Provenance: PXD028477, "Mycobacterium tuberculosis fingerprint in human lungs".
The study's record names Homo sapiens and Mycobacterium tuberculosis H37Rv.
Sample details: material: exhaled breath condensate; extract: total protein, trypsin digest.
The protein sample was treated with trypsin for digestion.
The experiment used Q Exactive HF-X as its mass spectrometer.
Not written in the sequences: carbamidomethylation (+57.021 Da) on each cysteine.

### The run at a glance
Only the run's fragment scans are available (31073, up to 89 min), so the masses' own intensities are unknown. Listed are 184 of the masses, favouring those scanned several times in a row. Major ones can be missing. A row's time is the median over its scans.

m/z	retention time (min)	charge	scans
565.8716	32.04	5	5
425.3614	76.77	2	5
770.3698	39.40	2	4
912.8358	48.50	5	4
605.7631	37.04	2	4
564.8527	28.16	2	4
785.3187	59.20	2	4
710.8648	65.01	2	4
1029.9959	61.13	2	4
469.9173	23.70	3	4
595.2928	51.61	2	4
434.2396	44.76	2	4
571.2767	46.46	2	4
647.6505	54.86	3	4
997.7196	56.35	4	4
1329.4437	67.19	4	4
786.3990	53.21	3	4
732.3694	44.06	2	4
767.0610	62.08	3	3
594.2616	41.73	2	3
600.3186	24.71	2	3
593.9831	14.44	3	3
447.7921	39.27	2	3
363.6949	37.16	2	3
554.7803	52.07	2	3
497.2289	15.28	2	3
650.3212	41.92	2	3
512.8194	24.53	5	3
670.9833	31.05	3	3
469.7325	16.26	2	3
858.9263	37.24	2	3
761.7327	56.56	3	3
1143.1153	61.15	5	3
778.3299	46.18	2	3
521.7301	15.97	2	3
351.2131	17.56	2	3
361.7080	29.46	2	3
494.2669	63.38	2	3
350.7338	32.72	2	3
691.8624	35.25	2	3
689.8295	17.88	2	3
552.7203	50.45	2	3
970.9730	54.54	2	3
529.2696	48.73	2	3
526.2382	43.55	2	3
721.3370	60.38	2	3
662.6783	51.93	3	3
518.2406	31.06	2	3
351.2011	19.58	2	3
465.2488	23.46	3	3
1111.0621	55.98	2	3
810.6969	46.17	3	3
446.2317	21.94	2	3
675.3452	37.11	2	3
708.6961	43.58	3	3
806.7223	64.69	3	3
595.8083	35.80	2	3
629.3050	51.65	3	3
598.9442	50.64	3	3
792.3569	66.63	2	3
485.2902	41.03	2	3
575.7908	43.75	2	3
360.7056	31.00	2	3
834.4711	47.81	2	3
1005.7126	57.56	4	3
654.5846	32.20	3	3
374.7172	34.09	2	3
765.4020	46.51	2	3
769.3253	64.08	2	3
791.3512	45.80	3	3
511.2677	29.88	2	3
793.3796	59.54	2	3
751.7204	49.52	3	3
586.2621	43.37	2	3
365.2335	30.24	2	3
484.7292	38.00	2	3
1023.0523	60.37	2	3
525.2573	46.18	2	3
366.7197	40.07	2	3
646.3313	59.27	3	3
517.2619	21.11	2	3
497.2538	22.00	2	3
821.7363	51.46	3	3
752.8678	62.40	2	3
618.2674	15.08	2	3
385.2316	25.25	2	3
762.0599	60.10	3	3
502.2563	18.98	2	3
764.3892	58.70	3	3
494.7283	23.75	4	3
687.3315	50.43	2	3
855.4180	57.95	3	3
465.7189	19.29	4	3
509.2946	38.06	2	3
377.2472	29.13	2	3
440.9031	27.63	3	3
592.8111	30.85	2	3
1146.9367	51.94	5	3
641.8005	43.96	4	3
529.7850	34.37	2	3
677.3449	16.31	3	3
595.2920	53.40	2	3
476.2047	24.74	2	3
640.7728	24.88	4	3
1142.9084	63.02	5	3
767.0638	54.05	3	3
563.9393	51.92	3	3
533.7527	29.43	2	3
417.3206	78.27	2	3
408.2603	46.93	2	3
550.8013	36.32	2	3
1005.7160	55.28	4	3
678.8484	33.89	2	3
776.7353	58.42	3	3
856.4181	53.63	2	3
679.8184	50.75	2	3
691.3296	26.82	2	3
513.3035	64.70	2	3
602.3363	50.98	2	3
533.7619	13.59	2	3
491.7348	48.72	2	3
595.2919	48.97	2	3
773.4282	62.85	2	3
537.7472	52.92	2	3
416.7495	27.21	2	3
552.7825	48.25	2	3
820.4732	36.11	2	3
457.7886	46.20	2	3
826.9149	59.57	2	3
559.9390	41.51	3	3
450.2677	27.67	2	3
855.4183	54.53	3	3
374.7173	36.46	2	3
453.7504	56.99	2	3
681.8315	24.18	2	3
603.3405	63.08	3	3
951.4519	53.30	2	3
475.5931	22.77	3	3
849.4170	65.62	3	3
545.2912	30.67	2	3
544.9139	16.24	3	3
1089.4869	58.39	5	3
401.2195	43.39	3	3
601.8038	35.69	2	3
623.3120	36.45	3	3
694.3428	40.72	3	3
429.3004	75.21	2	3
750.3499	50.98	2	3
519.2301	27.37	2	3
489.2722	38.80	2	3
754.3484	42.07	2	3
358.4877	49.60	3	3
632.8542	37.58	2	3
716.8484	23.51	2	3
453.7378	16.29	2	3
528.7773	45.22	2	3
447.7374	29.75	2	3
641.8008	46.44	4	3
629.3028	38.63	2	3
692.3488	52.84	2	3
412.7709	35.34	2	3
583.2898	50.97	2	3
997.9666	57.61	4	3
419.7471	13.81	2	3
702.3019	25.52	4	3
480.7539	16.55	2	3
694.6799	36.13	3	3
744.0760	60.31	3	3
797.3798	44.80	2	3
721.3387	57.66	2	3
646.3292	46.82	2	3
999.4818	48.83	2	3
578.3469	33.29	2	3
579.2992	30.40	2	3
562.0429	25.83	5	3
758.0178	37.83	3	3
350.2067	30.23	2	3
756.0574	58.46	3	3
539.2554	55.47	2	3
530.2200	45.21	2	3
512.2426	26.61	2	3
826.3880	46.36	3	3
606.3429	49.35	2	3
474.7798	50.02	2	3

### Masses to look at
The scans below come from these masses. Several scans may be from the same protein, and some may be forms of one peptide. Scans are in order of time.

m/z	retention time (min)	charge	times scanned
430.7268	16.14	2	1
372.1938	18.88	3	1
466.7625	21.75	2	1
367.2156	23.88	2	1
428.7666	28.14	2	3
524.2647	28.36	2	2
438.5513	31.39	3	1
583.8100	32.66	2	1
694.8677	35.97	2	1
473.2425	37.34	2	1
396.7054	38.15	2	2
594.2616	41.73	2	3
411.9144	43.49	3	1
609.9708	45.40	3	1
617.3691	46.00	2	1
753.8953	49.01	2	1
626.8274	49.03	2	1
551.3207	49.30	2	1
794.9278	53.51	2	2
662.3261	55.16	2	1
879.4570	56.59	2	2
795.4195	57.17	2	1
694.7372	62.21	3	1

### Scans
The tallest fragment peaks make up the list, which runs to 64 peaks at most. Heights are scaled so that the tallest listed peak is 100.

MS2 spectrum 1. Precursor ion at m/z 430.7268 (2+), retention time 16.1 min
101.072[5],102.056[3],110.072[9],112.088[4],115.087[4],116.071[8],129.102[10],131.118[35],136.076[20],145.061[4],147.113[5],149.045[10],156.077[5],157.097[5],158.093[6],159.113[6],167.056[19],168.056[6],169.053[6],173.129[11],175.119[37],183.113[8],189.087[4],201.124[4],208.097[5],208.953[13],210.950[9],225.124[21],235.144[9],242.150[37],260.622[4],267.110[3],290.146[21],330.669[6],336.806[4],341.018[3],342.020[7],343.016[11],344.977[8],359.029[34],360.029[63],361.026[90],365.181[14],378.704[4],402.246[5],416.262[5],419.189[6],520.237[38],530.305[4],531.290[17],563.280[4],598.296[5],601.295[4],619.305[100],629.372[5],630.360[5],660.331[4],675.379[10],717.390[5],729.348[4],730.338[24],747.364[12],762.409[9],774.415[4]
Peak identities: immonium Q at 101.072 | immonium E at 102.056 | immonium R-NH3 at 112.088 | y1-NH3+ at 158.093 | y1+ at 175.119 | b2-NH3+ at 225.124 | b2+ at 242.150 | y4++ at 260.622 | y2+ at 290.146 | y6-H2O++ at 365.181 | y3+ at 419.189 | y4+ at 520.237 | y5-H2O+ at 601.295 | y5+ at 619.305 | y6-H2O+ at 729.348 | y6-NH3+ at 730.338 | y6+ at 747.364
Hits:
- LQVTEDR | 98%
From: Polyketide cyclase / dehydrase and lipid transport (Rv2186c, O53520, Mycobacterium tuberculosis)

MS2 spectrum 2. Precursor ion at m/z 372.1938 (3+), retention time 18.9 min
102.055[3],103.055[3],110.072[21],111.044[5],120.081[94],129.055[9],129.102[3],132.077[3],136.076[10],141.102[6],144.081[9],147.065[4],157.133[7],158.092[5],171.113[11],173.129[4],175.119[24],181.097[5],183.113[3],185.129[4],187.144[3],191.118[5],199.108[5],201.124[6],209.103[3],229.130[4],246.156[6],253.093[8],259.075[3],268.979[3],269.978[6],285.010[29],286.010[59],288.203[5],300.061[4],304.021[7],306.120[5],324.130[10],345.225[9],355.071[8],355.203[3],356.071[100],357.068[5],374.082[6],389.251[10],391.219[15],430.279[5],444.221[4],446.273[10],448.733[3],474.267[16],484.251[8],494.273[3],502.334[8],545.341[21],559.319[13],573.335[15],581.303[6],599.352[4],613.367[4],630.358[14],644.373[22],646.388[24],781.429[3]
Peak identities: immonium E at 102.055 | immonium H at 110.072 | immonium F at 120.081 | y1-NH3+ at 158.092 | y1+ at 175.119 | a2+ at 191.118 | y2-NH3+ at 229.130 | y2+ at 246.156 | int. ADH at 324.130 | y3+ at 345.225 | y7++ at 391.219 | y8++ at 448.733 | y4+ at 474.267 | y9++ at 484.251 | y5+ at 573.335 | y6+ at 644.373 | y7+ at 781.429
Hits:
- FADHAVEVAR | 99%
From: Phosphate-specific transport system accessory protein PhoU homolog 2 (phoU2, P9WI95, Mycobacterium tuberculosis)

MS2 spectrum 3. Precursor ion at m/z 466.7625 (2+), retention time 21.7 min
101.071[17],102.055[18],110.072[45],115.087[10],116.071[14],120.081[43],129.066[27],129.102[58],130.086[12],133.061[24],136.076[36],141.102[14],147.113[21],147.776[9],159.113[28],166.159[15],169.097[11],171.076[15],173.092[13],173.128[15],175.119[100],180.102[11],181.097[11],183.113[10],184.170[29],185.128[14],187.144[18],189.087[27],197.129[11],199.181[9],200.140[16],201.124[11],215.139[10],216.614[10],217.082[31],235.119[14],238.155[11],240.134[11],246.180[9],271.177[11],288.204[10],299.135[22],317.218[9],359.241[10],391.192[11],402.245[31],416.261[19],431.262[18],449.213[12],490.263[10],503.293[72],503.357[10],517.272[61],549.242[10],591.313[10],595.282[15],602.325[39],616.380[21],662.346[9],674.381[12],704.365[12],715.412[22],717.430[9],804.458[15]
Peak identities: a2+ at 101.071 | b2+ at 129.066 | y1+ at 175.119 | y2-NH3+ at 271.177 | y2+ at 288.204 | b4-H2O+ at 299.135 | y3+ at 359.241 | y4+ at 416.261 | y5+ at 503.293 | y6+ at 616.380 | y7+ at 717.430 | y8+ at 804.458
Hits:
- GASTISGALR | 99%
From: 3-phosphoshikimate 1-carboxyvinyltransferase (aroA, P9WPY5, Mycobacterium tuberculosis)

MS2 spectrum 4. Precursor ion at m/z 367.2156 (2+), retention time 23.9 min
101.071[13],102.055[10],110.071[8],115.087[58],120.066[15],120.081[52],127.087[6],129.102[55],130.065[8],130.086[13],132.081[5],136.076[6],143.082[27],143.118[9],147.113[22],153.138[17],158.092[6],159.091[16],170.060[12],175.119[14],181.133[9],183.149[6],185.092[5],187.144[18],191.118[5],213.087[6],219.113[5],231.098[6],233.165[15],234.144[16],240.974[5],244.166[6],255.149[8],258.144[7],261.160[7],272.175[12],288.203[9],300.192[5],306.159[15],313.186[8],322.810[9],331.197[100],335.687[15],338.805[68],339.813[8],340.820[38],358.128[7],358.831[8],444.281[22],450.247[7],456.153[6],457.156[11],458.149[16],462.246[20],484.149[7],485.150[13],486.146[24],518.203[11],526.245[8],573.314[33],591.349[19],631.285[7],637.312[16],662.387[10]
Peak identities: a2+ at 115.087 | immonium F at 120.081 | y1-H2O+ at 129.102 | y1-NH3+ at 130.086 | b2+ at 143.082 | y1+ at 147.113 | y2+ at 234.144 | y3-H2O+ at 313.186 | y3+ at 331.197 | y4+ at 444.281 | y5+ at 591.349 | y6+ at 662.387
Hits:
- AAFLPSK | 99%
From: Possible enoyl-CoA hydratase EchA21 (Enoyl hydrase) (Unsaturated acyl-CoA hydratase) (Crotonase) (echA21, P75019, Mycobacterium tuberculosis)

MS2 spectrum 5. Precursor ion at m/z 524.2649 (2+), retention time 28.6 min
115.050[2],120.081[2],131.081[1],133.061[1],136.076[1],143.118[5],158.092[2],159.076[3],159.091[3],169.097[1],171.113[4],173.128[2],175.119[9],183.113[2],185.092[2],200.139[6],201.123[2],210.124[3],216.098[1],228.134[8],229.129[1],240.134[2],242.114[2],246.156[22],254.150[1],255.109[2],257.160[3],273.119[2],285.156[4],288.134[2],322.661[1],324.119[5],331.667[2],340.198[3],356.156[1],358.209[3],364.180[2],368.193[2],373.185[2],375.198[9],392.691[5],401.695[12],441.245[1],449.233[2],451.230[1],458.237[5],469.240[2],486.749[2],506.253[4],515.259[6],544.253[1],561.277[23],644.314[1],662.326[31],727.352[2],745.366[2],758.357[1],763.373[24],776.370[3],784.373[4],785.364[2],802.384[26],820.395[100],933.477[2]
Peak identities: b2+ at 115.050 | int. GT-CO at 131.081 | int. GI-CO at 143.118 | y1-NH3+ at 158.092 | int. GT at 159.076 | immonium W at 159.091 | int. GI at 171.113 | y1+ at 175.119 | a3+ at 200.139 | b3-H2O+ at 210.124 | b3+ at 228.134 | y2-NH3+ at 229.129 | y2+ at 246.156 | a4+ at 257.160 | b4+ at 285.156 | int. TW at 288.134 | y5-H2O++ at 322.661 | y5++ at 331.667 | b5-H2O+ at 368.193 | y6-H2O++ at 373.185 | y3+ at 375.198 | y7-H2O++ at 401.695 | y8-H2O++ at 458.237 | b6-H2O+ at 469.240 | y9-H2O++ at 486.749 | p-H2O++ at 515.259 | y4-NH3+ at 544.253 | y4+ at 561.277 | y5-H2O+ at 644.314 | y5+ at 662.326 | y6-H2O+ at 745.366 | y6+ at 763.373 | y7+ at 820.395 | y8+ at 933.477
Hits:
- GGIGTTWEAR | 99%
From: Possible beta-1,3-glucanase (Rv0315, O07242, Mycobacterium tuberculosis)

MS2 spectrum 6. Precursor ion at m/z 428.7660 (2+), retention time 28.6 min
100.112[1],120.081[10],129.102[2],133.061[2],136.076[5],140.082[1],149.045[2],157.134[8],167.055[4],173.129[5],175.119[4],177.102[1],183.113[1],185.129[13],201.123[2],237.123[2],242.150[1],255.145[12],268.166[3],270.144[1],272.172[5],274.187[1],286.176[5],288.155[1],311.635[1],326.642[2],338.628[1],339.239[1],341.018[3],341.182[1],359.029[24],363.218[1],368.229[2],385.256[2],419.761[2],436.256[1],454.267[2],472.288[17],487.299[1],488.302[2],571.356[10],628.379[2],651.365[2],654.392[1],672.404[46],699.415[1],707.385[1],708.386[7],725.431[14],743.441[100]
Peak identities: no assignments
Hits: no peptide assigned

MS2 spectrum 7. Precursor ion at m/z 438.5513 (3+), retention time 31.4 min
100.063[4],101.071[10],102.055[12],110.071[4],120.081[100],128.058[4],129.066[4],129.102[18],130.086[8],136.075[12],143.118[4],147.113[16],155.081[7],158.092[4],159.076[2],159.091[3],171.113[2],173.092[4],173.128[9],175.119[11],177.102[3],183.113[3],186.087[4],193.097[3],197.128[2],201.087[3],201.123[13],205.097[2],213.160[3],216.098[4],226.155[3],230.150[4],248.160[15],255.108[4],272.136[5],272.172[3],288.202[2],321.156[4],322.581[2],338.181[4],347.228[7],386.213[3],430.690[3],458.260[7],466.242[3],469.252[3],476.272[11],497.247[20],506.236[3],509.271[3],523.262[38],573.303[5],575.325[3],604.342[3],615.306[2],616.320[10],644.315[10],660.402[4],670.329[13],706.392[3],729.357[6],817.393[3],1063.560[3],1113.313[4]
Peak identities: immonium Q at 101.071 | immonium F at 120.081 | b2-NH3++ at 128.058 | immonium Y at 136.075 | y1-NH3+ at 158.092 | y1+ at 175.119 | int. FG-CO at 177.102 | int. GQ at 186.087 | int. FG at 205.097 | b2-NH3+ at 255.108 | b2+ at 272.136 | y2-NH3+ at 321.156 | y2+ at 338.181 | y3+ at 466.242 | a4+ at 469.252 | b4+ at 497.247 | y4-NH3+ at 506.236 | y4+ at 523.262 | a5+ at 616.320 | b5+ at 644.315 | y5+ at 670.329 | y6+ at 817.393
Hits:
- DRPQFFGQYR | 99%
From: Possible beta-1,3-glucanase (Rv0315, O07242, Mycobacterium tuberculosis)

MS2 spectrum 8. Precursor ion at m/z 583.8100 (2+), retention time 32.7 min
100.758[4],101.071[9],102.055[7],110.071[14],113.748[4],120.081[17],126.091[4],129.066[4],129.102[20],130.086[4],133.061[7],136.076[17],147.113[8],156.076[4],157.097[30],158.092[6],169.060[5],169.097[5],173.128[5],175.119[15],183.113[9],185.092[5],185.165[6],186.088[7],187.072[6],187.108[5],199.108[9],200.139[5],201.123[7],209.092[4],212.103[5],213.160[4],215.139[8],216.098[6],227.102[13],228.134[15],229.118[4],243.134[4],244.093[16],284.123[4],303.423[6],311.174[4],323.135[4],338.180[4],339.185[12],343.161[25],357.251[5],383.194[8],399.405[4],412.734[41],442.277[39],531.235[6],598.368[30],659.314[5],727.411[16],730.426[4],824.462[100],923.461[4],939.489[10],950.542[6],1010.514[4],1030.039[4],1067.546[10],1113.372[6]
Peak identities: int. GA-CO at 101.071 | immonium E at 102.055 | int. GA at 129.066 | a2+ at 129.102 | b2+ at 157.097 | y1-NH3+ at 158.092 | y1+ at 175.119 | int. AD at 187.072 | int. PE-CO at 199.108 | a3+ at 200.139 | int. PE-H2O at 209.092 | int. PE at 227.102 | b3+ at 228.134 | int. GAD at 244.093 | int. ADP at 284.123 | int. GVPG at 311.174 | b4+ at 343.161 | int. PEGV at 383.194 | y8++ at 412.734 | y4+ at 442.277 | y6+ at 598.368 | y7+ at 727.411 | y8+ at 824.462 | y9+ at 939.489 | y11+ at 1067.546
Hits:
- VGADPEGVPGLR | 99%
From: UPF0301 protein Rv0038 (Rv0038, P9WFK5, Mycobacterium tuberculosis)

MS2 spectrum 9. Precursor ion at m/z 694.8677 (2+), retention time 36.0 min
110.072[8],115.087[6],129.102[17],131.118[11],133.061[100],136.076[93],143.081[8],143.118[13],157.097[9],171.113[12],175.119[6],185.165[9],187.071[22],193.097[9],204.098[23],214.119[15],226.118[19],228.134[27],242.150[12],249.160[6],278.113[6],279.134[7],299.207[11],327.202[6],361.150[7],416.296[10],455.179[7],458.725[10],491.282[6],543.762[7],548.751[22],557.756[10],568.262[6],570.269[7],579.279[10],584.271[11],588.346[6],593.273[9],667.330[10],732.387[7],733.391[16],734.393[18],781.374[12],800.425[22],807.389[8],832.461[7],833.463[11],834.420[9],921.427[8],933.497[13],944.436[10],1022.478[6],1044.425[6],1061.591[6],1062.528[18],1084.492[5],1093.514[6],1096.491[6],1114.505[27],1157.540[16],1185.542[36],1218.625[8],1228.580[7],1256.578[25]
Peak identities: y1-H2O+ at 129.102 | a2+ at 143.118 | b2+ at 171.113 | b3+ at 228.134 | a4+ at 299.207 | b4+ at 327.202 | y5+ at 491.282 | y8+ at 834.420 | y9+ at 933.497 | y10+ at 1062.528 | y12+ at 1218.625
Hits:
- VAGVEVDDIAATTK | 90%
From: 3-phosphoshikimate 1-carboxyvinyltransferase (aroA, P9WPY5, Mycobacterium tuberculosis)

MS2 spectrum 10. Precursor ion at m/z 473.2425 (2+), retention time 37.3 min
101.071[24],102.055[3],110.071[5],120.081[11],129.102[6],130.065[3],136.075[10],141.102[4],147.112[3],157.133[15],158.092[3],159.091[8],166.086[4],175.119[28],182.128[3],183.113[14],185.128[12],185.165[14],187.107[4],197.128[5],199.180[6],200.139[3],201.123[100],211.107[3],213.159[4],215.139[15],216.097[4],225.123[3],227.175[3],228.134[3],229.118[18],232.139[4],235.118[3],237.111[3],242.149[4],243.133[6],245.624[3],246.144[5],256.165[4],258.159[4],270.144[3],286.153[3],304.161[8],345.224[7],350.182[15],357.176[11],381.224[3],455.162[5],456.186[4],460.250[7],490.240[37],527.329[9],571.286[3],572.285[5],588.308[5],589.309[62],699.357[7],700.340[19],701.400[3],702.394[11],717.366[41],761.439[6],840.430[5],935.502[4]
Peak identities: immonium Q at 101.071 | immonium E at 102.055 | y1-NH3+ at 158.092 | immonium W at 159.091 | y1+ at 175.119 | int. QV-CO at 200.139 | a2+ at 201.123 | b2-H2O+ at 211.107 | int. QV at 228.134 | b2+ at 229.118 | int. LQ at 242.149 | y2-H2O+ at 286.153 | y2+ at 304.161 | y5-H2O++ at 350.182 | b3+ at 357.176 | y3+ at 490.240 | y4-NH3+ at 572.285 | y4+ at 589.309 | y5-H2O+ at 699.357 | y5-NH3+ at 700.340 | y5+ at 717.366
Hits:
- DLQVWER | 85%
From: Ribonucleoside-diphosphate reductase subunit beta nrdF1 (nrdF1, P9WH73, Mycobacterium tuberculosis)

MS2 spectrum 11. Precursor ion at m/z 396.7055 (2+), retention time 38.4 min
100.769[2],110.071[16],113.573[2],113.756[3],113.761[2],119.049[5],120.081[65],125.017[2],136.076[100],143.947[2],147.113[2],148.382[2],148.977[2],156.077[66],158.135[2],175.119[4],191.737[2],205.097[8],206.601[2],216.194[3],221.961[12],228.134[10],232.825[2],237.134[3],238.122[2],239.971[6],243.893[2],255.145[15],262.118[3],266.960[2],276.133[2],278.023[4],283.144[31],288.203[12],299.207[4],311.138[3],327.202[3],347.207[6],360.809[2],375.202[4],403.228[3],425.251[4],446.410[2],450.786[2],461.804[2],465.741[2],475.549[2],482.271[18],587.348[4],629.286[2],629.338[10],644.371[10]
Peak identities: immonium H at 110.071 | immonium F at 120.081 | immonium Y at 136.076 | y1+ at 156.077 | int. FG at 205.097 | int. GGL at 228.134 | y2-H2O+ at 237.134 | y2+ at 255.145 | int. FGG at 262.118 | a2+ at 283.144 | b2+ at 311.138 | int. GGLV at 327.202 | int. FGGL at 375.202 | y4+ at 425.251 | y5+ at 482.271 | y6+ at 629.338
Hits:
- YFGGLVH | 95%
From: Possible beta-1,3-glucanase (Rv0315, O07242, Mycobacterium tuberculosis)

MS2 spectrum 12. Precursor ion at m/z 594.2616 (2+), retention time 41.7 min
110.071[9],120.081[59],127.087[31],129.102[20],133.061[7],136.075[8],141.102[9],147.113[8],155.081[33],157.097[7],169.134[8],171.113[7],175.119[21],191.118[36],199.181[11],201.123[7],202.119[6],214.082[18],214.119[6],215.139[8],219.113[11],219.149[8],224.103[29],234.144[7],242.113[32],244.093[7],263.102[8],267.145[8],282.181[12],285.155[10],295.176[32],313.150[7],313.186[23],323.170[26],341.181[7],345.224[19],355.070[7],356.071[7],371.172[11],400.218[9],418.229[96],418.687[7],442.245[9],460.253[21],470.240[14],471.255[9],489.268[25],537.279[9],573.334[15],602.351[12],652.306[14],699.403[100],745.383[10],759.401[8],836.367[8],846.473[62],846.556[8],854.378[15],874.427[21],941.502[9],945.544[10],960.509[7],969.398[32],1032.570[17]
Peak identities: no assignments
Hits: not identified
Several fragments fit a peptide of similar m/z: GPSVFPLAPSSK (2+, m/z 593.83): y1+ at 147.113 | b2+ at 155.081 | y2+ at 234.144 | b3+ at 242.113 | b4+ at 341.181 | y4+ at 418.229 | y5+ at 489.268 | y6+ at 602.351 | y7+ at 699.403 | y8+ at 846.473 | y9+ at 945.544 | y10+ at 1032.570

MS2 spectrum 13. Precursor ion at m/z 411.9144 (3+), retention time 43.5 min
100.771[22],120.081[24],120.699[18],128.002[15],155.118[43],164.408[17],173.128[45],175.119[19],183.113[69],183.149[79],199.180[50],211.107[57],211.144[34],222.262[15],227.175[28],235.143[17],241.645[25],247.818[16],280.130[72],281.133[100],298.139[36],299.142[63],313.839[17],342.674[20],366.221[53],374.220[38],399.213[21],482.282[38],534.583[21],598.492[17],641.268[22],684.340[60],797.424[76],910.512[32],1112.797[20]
Peak identities: y1+ at 175.119 | a2+ at 183.149 | b2+ at 211.144 | y4++ at 241.645 | y6++ at 342.674 | y10+++ at 374.220 | y7++ at 399.213 | y4+ at 482.282 | y6+ at 684.340 | y7+ at 797.424 | y8+ at 910.512
Hits:
- LPLILSDGHLR | 99%
From: Possible enoyl-CoA hydratase EchA21 (Enoyl hydrase) (Unsaturated acyl-CoA hydratase) (Crotonase) (echA21, P75019, Mycobacterium tuberculosis)

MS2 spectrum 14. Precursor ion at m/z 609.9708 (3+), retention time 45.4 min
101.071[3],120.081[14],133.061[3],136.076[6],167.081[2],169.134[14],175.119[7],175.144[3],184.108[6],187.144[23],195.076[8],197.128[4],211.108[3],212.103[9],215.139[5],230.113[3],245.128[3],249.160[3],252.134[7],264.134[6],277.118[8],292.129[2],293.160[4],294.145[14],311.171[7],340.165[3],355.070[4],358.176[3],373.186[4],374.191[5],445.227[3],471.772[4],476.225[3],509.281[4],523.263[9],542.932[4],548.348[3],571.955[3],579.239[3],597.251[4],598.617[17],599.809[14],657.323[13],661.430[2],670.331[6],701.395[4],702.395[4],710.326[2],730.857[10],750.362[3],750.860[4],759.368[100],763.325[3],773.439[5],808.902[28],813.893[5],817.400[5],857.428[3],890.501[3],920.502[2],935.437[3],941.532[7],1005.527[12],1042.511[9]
Relative to scan 7, this peptide measures about 514.26 Da heavier. The peaks in common include scan 7's y1+, y4+, y5+ and y6+.
Peak identities: immonium Q at 101.071 | immonium F at 120.081 | immonium Y at 136.076 | int. PV-CO at 169.134 | y1+ at 175.119 | a2+ at 184.108 | b2-NH3+ at 195.076 | int. PV at 197.128 | b2+ at 212.103 | int. QY-CO at 264.134 | int. QY at 292.129 | b3-H2O+ at 293.160 | b3-NH3+ at 294.145 | b3+ at 311.171 | int. PQF at 373.186 | int. GFDR at 476.225 | y4+ at 523.263 | y14+++ at 571.955 | y9++ at 599.809 | y10++ at 657.323 | y5+ at 670.331 | y11++ at 730.857 | y12-H2O++ at 750.362 | y12-NH3++ at 750.860 | y12++ at 759.368 | y13++ at 808.902 | y6+ at 817.400 | y14++ at 857.428 | y8+ at 1042.511
Hits:
- NPVGFDRPQFFGQYR | 99%
From: Possible beta-1,3-glucanase (Rv0315, O07242, Mycobacterium tuberculosis)

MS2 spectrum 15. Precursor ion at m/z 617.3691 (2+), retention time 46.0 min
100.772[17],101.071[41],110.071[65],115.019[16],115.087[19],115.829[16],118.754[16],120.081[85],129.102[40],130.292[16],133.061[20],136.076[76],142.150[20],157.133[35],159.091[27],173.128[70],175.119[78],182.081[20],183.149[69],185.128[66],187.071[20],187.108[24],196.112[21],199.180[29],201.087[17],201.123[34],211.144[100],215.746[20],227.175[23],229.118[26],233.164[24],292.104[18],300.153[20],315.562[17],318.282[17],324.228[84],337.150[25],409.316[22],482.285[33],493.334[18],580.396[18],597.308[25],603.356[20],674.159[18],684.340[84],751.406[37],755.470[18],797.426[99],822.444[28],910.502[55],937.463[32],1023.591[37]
The same neutral mass as scan 13, in a different charge state, but 3 min later. Recurring here: that scan's b2+, y1+, y4+, y6+, y7+ and y8+.
Peak identities: immonium H at 110.071 | y1+ at 175.119 | a2+ at 183.149 | b2+ at 211.144 | b3+ at 324.228 | y4+ at 482.285 | y5+ at 597.308 | y6+ at 684.340 | y7+ at 797.426 | y8+ at 910.502 | y9+ at 1023.591
Hits:
- LPLILSDGHLR | 99%
From: Possible enoyl-CoA hydratase EchA21 (Enoyl hydrase) (Unsaturated acyl-CoA hydratase) (Crotonase) (echA21, P75019, Mycobacterium tuberculosis)

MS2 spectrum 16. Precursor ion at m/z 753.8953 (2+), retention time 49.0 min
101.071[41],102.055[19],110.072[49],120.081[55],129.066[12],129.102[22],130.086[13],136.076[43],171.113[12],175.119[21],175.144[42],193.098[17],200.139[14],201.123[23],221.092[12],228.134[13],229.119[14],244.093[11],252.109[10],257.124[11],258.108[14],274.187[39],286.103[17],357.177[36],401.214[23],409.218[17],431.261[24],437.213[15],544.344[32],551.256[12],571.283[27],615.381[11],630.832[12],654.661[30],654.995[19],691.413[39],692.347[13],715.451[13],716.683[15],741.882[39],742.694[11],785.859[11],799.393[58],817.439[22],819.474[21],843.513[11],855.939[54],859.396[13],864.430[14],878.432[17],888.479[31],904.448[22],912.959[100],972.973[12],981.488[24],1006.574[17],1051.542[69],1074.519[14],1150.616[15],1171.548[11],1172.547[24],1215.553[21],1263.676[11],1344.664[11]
Peak identities: immonium Q at 101.071 | immonium E at 102.055 | immonium Y at 136.076 | y1+ at 175.119 | a2+ at 201.123 | b2+ at 229.119 | b3+ at 357.177 | y11-H2O++ at 630.832 | y7+ at 817.439 | y8+ at 888.479 | y9+ at 1051.542 | y10+ at 1150.616
Hits:
- VEQVYATELDALR | 99%
From: Uncharacterized protein Rv0313 (Rv0313, P9WL03, Mycobacterium tuberculosis)

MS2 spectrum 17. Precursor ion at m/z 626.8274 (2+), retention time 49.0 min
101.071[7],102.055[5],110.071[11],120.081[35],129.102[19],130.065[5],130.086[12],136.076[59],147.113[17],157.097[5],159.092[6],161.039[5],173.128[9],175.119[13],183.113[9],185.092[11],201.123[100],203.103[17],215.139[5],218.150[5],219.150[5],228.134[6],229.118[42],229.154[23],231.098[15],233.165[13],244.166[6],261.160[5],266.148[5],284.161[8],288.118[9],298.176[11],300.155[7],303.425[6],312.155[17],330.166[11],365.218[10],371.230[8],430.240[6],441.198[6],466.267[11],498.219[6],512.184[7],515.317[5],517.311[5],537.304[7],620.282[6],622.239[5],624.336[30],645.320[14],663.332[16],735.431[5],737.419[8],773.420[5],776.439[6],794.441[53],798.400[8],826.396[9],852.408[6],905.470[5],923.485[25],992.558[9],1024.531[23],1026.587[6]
Peak identities: immonium E at 102.055 | immonium F at 120.081 | y1-H2O+ at 129.102 | y1-NH3+ at 130.086 | y1+ at 147.113 | a2+ at 201.123 | int. TE-CO at 203.103 | int. LT at 215.139 | y2+ at 218.150 | b2+ at 229.118 | int. TE at 231.098 | int. TEG at 288.118 | int. EGI at 300.155 | b3-H2O+ at 312.155 | b3+ at 330.166 | y3+ at 365.218 | b4-H2O+ at 441.198 | y4+ at 466.267 | b5-H2O+ at 498.219 | y5+ at 537.304 | y6+ at 624.336 | y7+ at 737.419 | y8+ at 794.441 | y9-H2O+ at 905.470 | y9+ at 923.485 | y10+ at 1024.531
Hits:
- DLTEGISATFAK | 99%
From: Possible enoyl-CoA hydratase EchA21 (Enoyl hydrase) (Unsaturated acyl-CoA hydratase) (Crotonase) (echA21, P75019, Mycobacterium tuberculosis)

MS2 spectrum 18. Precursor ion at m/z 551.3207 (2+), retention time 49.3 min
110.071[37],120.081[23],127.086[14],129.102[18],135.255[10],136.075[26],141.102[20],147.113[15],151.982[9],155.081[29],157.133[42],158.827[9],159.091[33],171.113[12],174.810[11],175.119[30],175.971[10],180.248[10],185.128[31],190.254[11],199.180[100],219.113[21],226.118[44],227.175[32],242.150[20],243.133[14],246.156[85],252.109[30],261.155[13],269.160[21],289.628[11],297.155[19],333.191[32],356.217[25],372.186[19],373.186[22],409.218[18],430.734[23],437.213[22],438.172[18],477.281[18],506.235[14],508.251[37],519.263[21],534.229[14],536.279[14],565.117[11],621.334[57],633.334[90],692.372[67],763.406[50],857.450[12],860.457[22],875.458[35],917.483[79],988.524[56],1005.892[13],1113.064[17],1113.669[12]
Peak identities: immonium F at 120.081 | y1-H2O+ at 129.102 | y1+ at 147.113 | a2+ at 199.180 | b2+ at 227.175 | y2+ at 261.155 | b3+ at 356.217 | y3-NH3+ at 372.186 | int. PFQ at 373.186 | y4+ at 536.279 | y5+ at 633.334 | y7-H2O+ at 857.450 | y7+ at 875.458
Hits:
- IIELPFQNK | 90%
From: Serpin B5 (SERPINB5, P36952, Homo sapiens)
Another precursor seems to contribute: IAGPAALFDAR (2+, m/z 551.30): y1+ at 175.119 | b2+ at 185.128 | b3+ at 242.150 | y2+ at 246.156 | y4+ at 508.251 | y5+ at 621.334 | y6+ at 692.372 | y7+ at 763.406 | y8+ at 860.457 | y9+ at 917.483 | y10+ at 988.524

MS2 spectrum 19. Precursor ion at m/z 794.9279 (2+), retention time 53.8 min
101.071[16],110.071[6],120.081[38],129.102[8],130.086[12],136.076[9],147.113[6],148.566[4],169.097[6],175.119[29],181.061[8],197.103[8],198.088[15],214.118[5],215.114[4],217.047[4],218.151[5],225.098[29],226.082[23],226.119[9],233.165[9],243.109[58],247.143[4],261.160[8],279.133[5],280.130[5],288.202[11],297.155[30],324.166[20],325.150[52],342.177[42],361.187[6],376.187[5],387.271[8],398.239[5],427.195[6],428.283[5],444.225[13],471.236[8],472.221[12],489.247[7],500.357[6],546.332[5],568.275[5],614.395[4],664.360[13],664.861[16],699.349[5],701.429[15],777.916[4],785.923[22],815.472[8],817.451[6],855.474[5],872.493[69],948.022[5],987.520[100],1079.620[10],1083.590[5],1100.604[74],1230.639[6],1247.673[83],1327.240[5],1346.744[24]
Peak identities: a1+ at 101.071 | immonium F at 120.081 | y1+ at 175.119 | int. NV at 214.118 | a2+ at 215.114 | b2-H2O+ at 225.098 | b2-NH3+ at 226.082 | int. FL-CO at 233.165 | b2+ at 243.109 | int. VF at 247.143 | int. FL at 261.160 | y2+ at 288.202 | b3-H2O+ at 324.166 | b3-NH3+ at 325.150 | b3+ at 342.177 | int. NVF at 361.187 | int. FLD at 376.187 | y3+ at 387.271 | b4-H2O+ at 471.236 | b4-NH3+ at 472.221 | b4+ at 489.247 | y4+ at 500.357 | y5+ at 614.395 | b6-H2O+ at 699.349 | y6+ at 701.429 | p-H2O++ at 785.923 | y7+ at 815.472 | y8-NH3+ at 855.474 | y8+ at 872.493 | y9+ at 987.520 | y10+ at 1100.604 | y11-NH3+ at 1230.639 | y11+ at 1247.673 | y12+ at 1346.744
Hits:
- QNVFLDGNSNLVLR | 99%
From: Possible beta-1,3-glucanase (Rv0315, O07242, Mycobacterium tuberculosis)

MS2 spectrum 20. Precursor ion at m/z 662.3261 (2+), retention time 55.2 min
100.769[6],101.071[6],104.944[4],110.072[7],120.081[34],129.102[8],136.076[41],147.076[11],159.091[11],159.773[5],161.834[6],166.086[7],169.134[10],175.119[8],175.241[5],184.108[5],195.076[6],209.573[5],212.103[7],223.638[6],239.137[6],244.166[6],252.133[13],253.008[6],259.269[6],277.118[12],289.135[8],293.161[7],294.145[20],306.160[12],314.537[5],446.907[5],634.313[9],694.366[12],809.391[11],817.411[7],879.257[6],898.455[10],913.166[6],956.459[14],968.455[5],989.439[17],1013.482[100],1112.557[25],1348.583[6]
Peak identities: immonium Q at 101.071 | immonium F at 120.081 | y1+ at 166.086 | a2+ at 184.108 | b2-NH3+ at 195.076 | b2+ at 212.103 | b3-H2O+ at 293.161 | b3-NH3+ at 294.145 | y5+ at 694.366 | y6+ at 809.391 | y7+ at 956.459 | y8+ at 1013.482 | y9+ at 1112.557
Hits:
- NPVGFDRPQFF | 95%
- NPVGFDRPFQF | 5%
These differ by one swap of neighbours.
From: Possible beta-1,3-glucanase (Rv0315, O07242, Mycobacterium tuberculosis)

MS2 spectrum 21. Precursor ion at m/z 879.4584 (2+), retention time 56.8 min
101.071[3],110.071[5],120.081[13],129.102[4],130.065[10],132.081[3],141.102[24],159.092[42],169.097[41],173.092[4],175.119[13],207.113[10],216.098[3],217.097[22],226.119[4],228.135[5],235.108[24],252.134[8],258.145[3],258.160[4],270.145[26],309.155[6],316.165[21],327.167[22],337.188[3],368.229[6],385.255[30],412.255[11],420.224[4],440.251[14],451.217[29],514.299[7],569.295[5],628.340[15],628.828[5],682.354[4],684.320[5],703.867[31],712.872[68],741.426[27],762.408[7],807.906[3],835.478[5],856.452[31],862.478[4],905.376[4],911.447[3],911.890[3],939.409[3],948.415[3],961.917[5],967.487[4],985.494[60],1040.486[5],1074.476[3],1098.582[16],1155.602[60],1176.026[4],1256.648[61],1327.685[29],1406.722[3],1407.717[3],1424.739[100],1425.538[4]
Peak identities: immonium F at 120.081 | int. PA-CO at 141.102 | int. PA at 169.097 | int. AT at 173.092 | y1+ at 175.119 | a2+ at 207.113 | b2-H2O+ at 217.097 | int. LN at 228.135 | b2+ at 235.108 | int. PAT-H2O at 252.134 | int. PAT at 270.145 | b3-H2O+ at 316.165 | int. PATG at 327.167 | y3-NH3+ at 368.229 | y3+ at 385.255 | int. PATGI at 440.251 | y4+ at 514.299 | y10-H2O++ at 569.295 | y5+ at 628.340 | y11++ at 628.828 | y13-H2O++ at 703.867 | y13++ at 712.872 | y6+ at 741.426 | y14++ at 762.408 | y7+ at 856.452 | y8-H2O+ at 967.487 | y8+ at 985.494 | y9+ at 1098.582 | y10+ at 1155.602 | y11+ at 1256.648 | y12+ at 1327.685 | y13-H2O+ at 1406.722 | y13-NH3+ at 1407.717 | y13+ at 1424.739
Hits:
- FSVPATGIEDLNEPIR | 99%
From: Possible beta-1,3-glucanase (Rv0315, O07242, Mycobacterium tuberculosis)

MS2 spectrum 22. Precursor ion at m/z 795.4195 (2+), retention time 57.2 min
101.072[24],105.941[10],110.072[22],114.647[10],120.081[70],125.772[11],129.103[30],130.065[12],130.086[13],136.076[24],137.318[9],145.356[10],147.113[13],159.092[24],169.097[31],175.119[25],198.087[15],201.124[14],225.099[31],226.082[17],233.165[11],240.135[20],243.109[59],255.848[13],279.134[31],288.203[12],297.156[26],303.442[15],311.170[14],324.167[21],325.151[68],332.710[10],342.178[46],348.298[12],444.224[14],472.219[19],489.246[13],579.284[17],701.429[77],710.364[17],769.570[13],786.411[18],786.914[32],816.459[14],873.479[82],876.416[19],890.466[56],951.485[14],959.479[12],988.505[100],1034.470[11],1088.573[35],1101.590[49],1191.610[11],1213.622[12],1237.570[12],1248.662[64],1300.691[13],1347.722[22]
Relative to scan 19, this peptide measures about 0.98 Da heavier. Shared peaks include scan 19's b2+, b3+, b4+, y1+, y2+ and y6+. Shifted by that mass: that scan's y7+ to 816.459, y8+ to 873.479, y9+ to 988.505, y10+ to 1101.590, y11+ to 1248.662.
Peak identities: a1+ at 101.072 | immonium F at 120.081 | y1+ at 175.119 | b2-H2O+ at 225.099 | b2-NH3+ at 226.082 | b2+ at 243.109 | y2+ at 288.203 | b3-H2O+ at 324.167 | b3-NH3+ at 325.151 | b3+ at 342.178 | b4-NH3+ at 472.219 | b4+ at 489.246 | y6+ at 701.429 | p-H2O++ at 786.411 | p-H2O++ M+1 at 786.914 | y7+ at 816.459 | y8+ at 873.479 | y9+ at 988.505 | y10+ at 1101.590 | y11+ at 1248.662 | y12+ at 1347.722
Hits:
- QNVFLDGN[+0.9840]SNLVLR | 98%
From: Possible beta-1,3-glucanase (Rv0315, O07242, Mycobacterium tuberculosis)

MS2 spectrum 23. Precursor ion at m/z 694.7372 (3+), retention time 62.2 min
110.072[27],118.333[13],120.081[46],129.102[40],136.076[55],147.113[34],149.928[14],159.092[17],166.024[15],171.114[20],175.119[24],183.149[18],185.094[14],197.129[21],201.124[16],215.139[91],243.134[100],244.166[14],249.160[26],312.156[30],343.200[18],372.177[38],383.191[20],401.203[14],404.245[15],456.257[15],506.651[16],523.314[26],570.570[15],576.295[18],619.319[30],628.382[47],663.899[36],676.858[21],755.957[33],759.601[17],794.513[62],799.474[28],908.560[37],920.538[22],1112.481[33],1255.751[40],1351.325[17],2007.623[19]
Peak identities: immonium H at 110.072 | y1-H2O+ at 129.102 | y1+ at 147.113 | int. AV at 171.114 | int. LS at 201.124 | a2+ at 215.139 | b2+ at 243.134 | int. SALA at 343.200 | b3+ at 372.177 | int. ELSA at 401.203 | y10++ at 523.314 | y12++ at 628.382 | y13++ at 663.899 | y15++ at 755.957 | y8+ at 794.513 | y16++ at 799.474 | y9+ at 908.560 | y18++ at 920.538 | y12+ at 1255.751
Hits:
- LEELSALAPLHNPPAVLGIK | 99%
From: Acetate kinase (ackA, P9WQH1, Mycobacterium tuberculosis)

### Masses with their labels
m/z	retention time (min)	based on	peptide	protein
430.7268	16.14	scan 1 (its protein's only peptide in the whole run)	LQVTEDR	Polyketide cyclase / dehydrase and lipid transport (O53520) (rests on one peptide)
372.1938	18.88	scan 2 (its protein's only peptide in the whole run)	FADHAVEVAR	phoU2 (rests on one peptide)
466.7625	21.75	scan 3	GASTISGALR	aroA
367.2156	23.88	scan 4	AAFLPSK	echA21
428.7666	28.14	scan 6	unassigned	-
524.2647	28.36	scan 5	GGIGTTWEAR	Possible beta-1,3-glucanase (O07242)
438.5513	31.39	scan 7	DRPQFFGQYR	Possible beta-1,3-glucanase (O07242)
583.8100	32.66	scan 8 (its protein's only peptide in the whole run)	VGADPEGVPGLR	Rv0038 (rests on one peptide)
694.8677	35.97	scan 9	VAGVEVDDIAATTK	aroA
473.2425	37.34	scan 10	DLQVWER	nrdF1
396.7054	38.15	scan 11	YFGGLVH	Possible beta-1,3-glucanase (O07242)
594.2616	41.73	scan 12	unassigned	-
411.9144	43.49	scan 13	LPLILSDGHLR	echA21
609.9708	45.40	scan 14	NPVGFDRPQFFGQYR	Possible beta-1,3-glucanase (O07242)
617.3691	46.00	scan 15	LPLILSDGHLR	echA21
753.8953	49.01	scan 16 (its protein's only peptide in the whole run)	VEQVYATELDALR	Rv0313 (rests on one peptide)
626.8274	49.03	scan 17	DLTEGISATFAK	echA21
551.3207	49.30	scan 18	IIELPFQNK	SERPINB5
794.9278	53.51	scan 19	QNVFLDGNSNLVLR	Possible beta-1,3-glucanase (O07242)
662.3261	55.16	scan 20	NPVGFDRPQFF	Possible beta-1,3-glucanase (O07242)
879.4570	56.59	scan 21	FSVPATGIEDLNEPIR	Possible beta-1,3-glucanase (O07242)
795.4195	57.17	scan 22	QNVFLDGN[+0.9840]SNLVLR	Possible beta-1,3-glucanase (O07242)
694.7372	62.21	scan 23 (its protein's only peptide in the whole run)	LEELSALAPLHNPPAVLGIK	ackA (rests on one peptide)

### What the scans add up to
- Scans 3 and 9: 2 peptides of 3-phosphoshikimate 1-carboxyvinyltransferase (aroA, P9WPY5, Mycobacterium tuberculosis). These scans cover residues 42-51 and 397-410 of its 450 residues.
- Scans 4, 13, 15 and 17: 3 peptides of Possible enoyl-CoA hydratase EchA21 (Enoyl hydrase) (Unsaturated acyl-CoA hydratase) (Crotonase) (echA21, P75019, Mycobacterium tuberculosis). These scans cover residues 162-172 and 248-266 of its 274 residues.
- Scans 5, 7, 11, 14, 19, 20, 21 and 22: 7 peptides of Possible beta-1,3-glucanase (Rv0315, O07242, Mycobacterium tuberculosis). These scans cover residues 86-100, 104-117, 125-131, 136-145 and 235-250 of its 294 residues.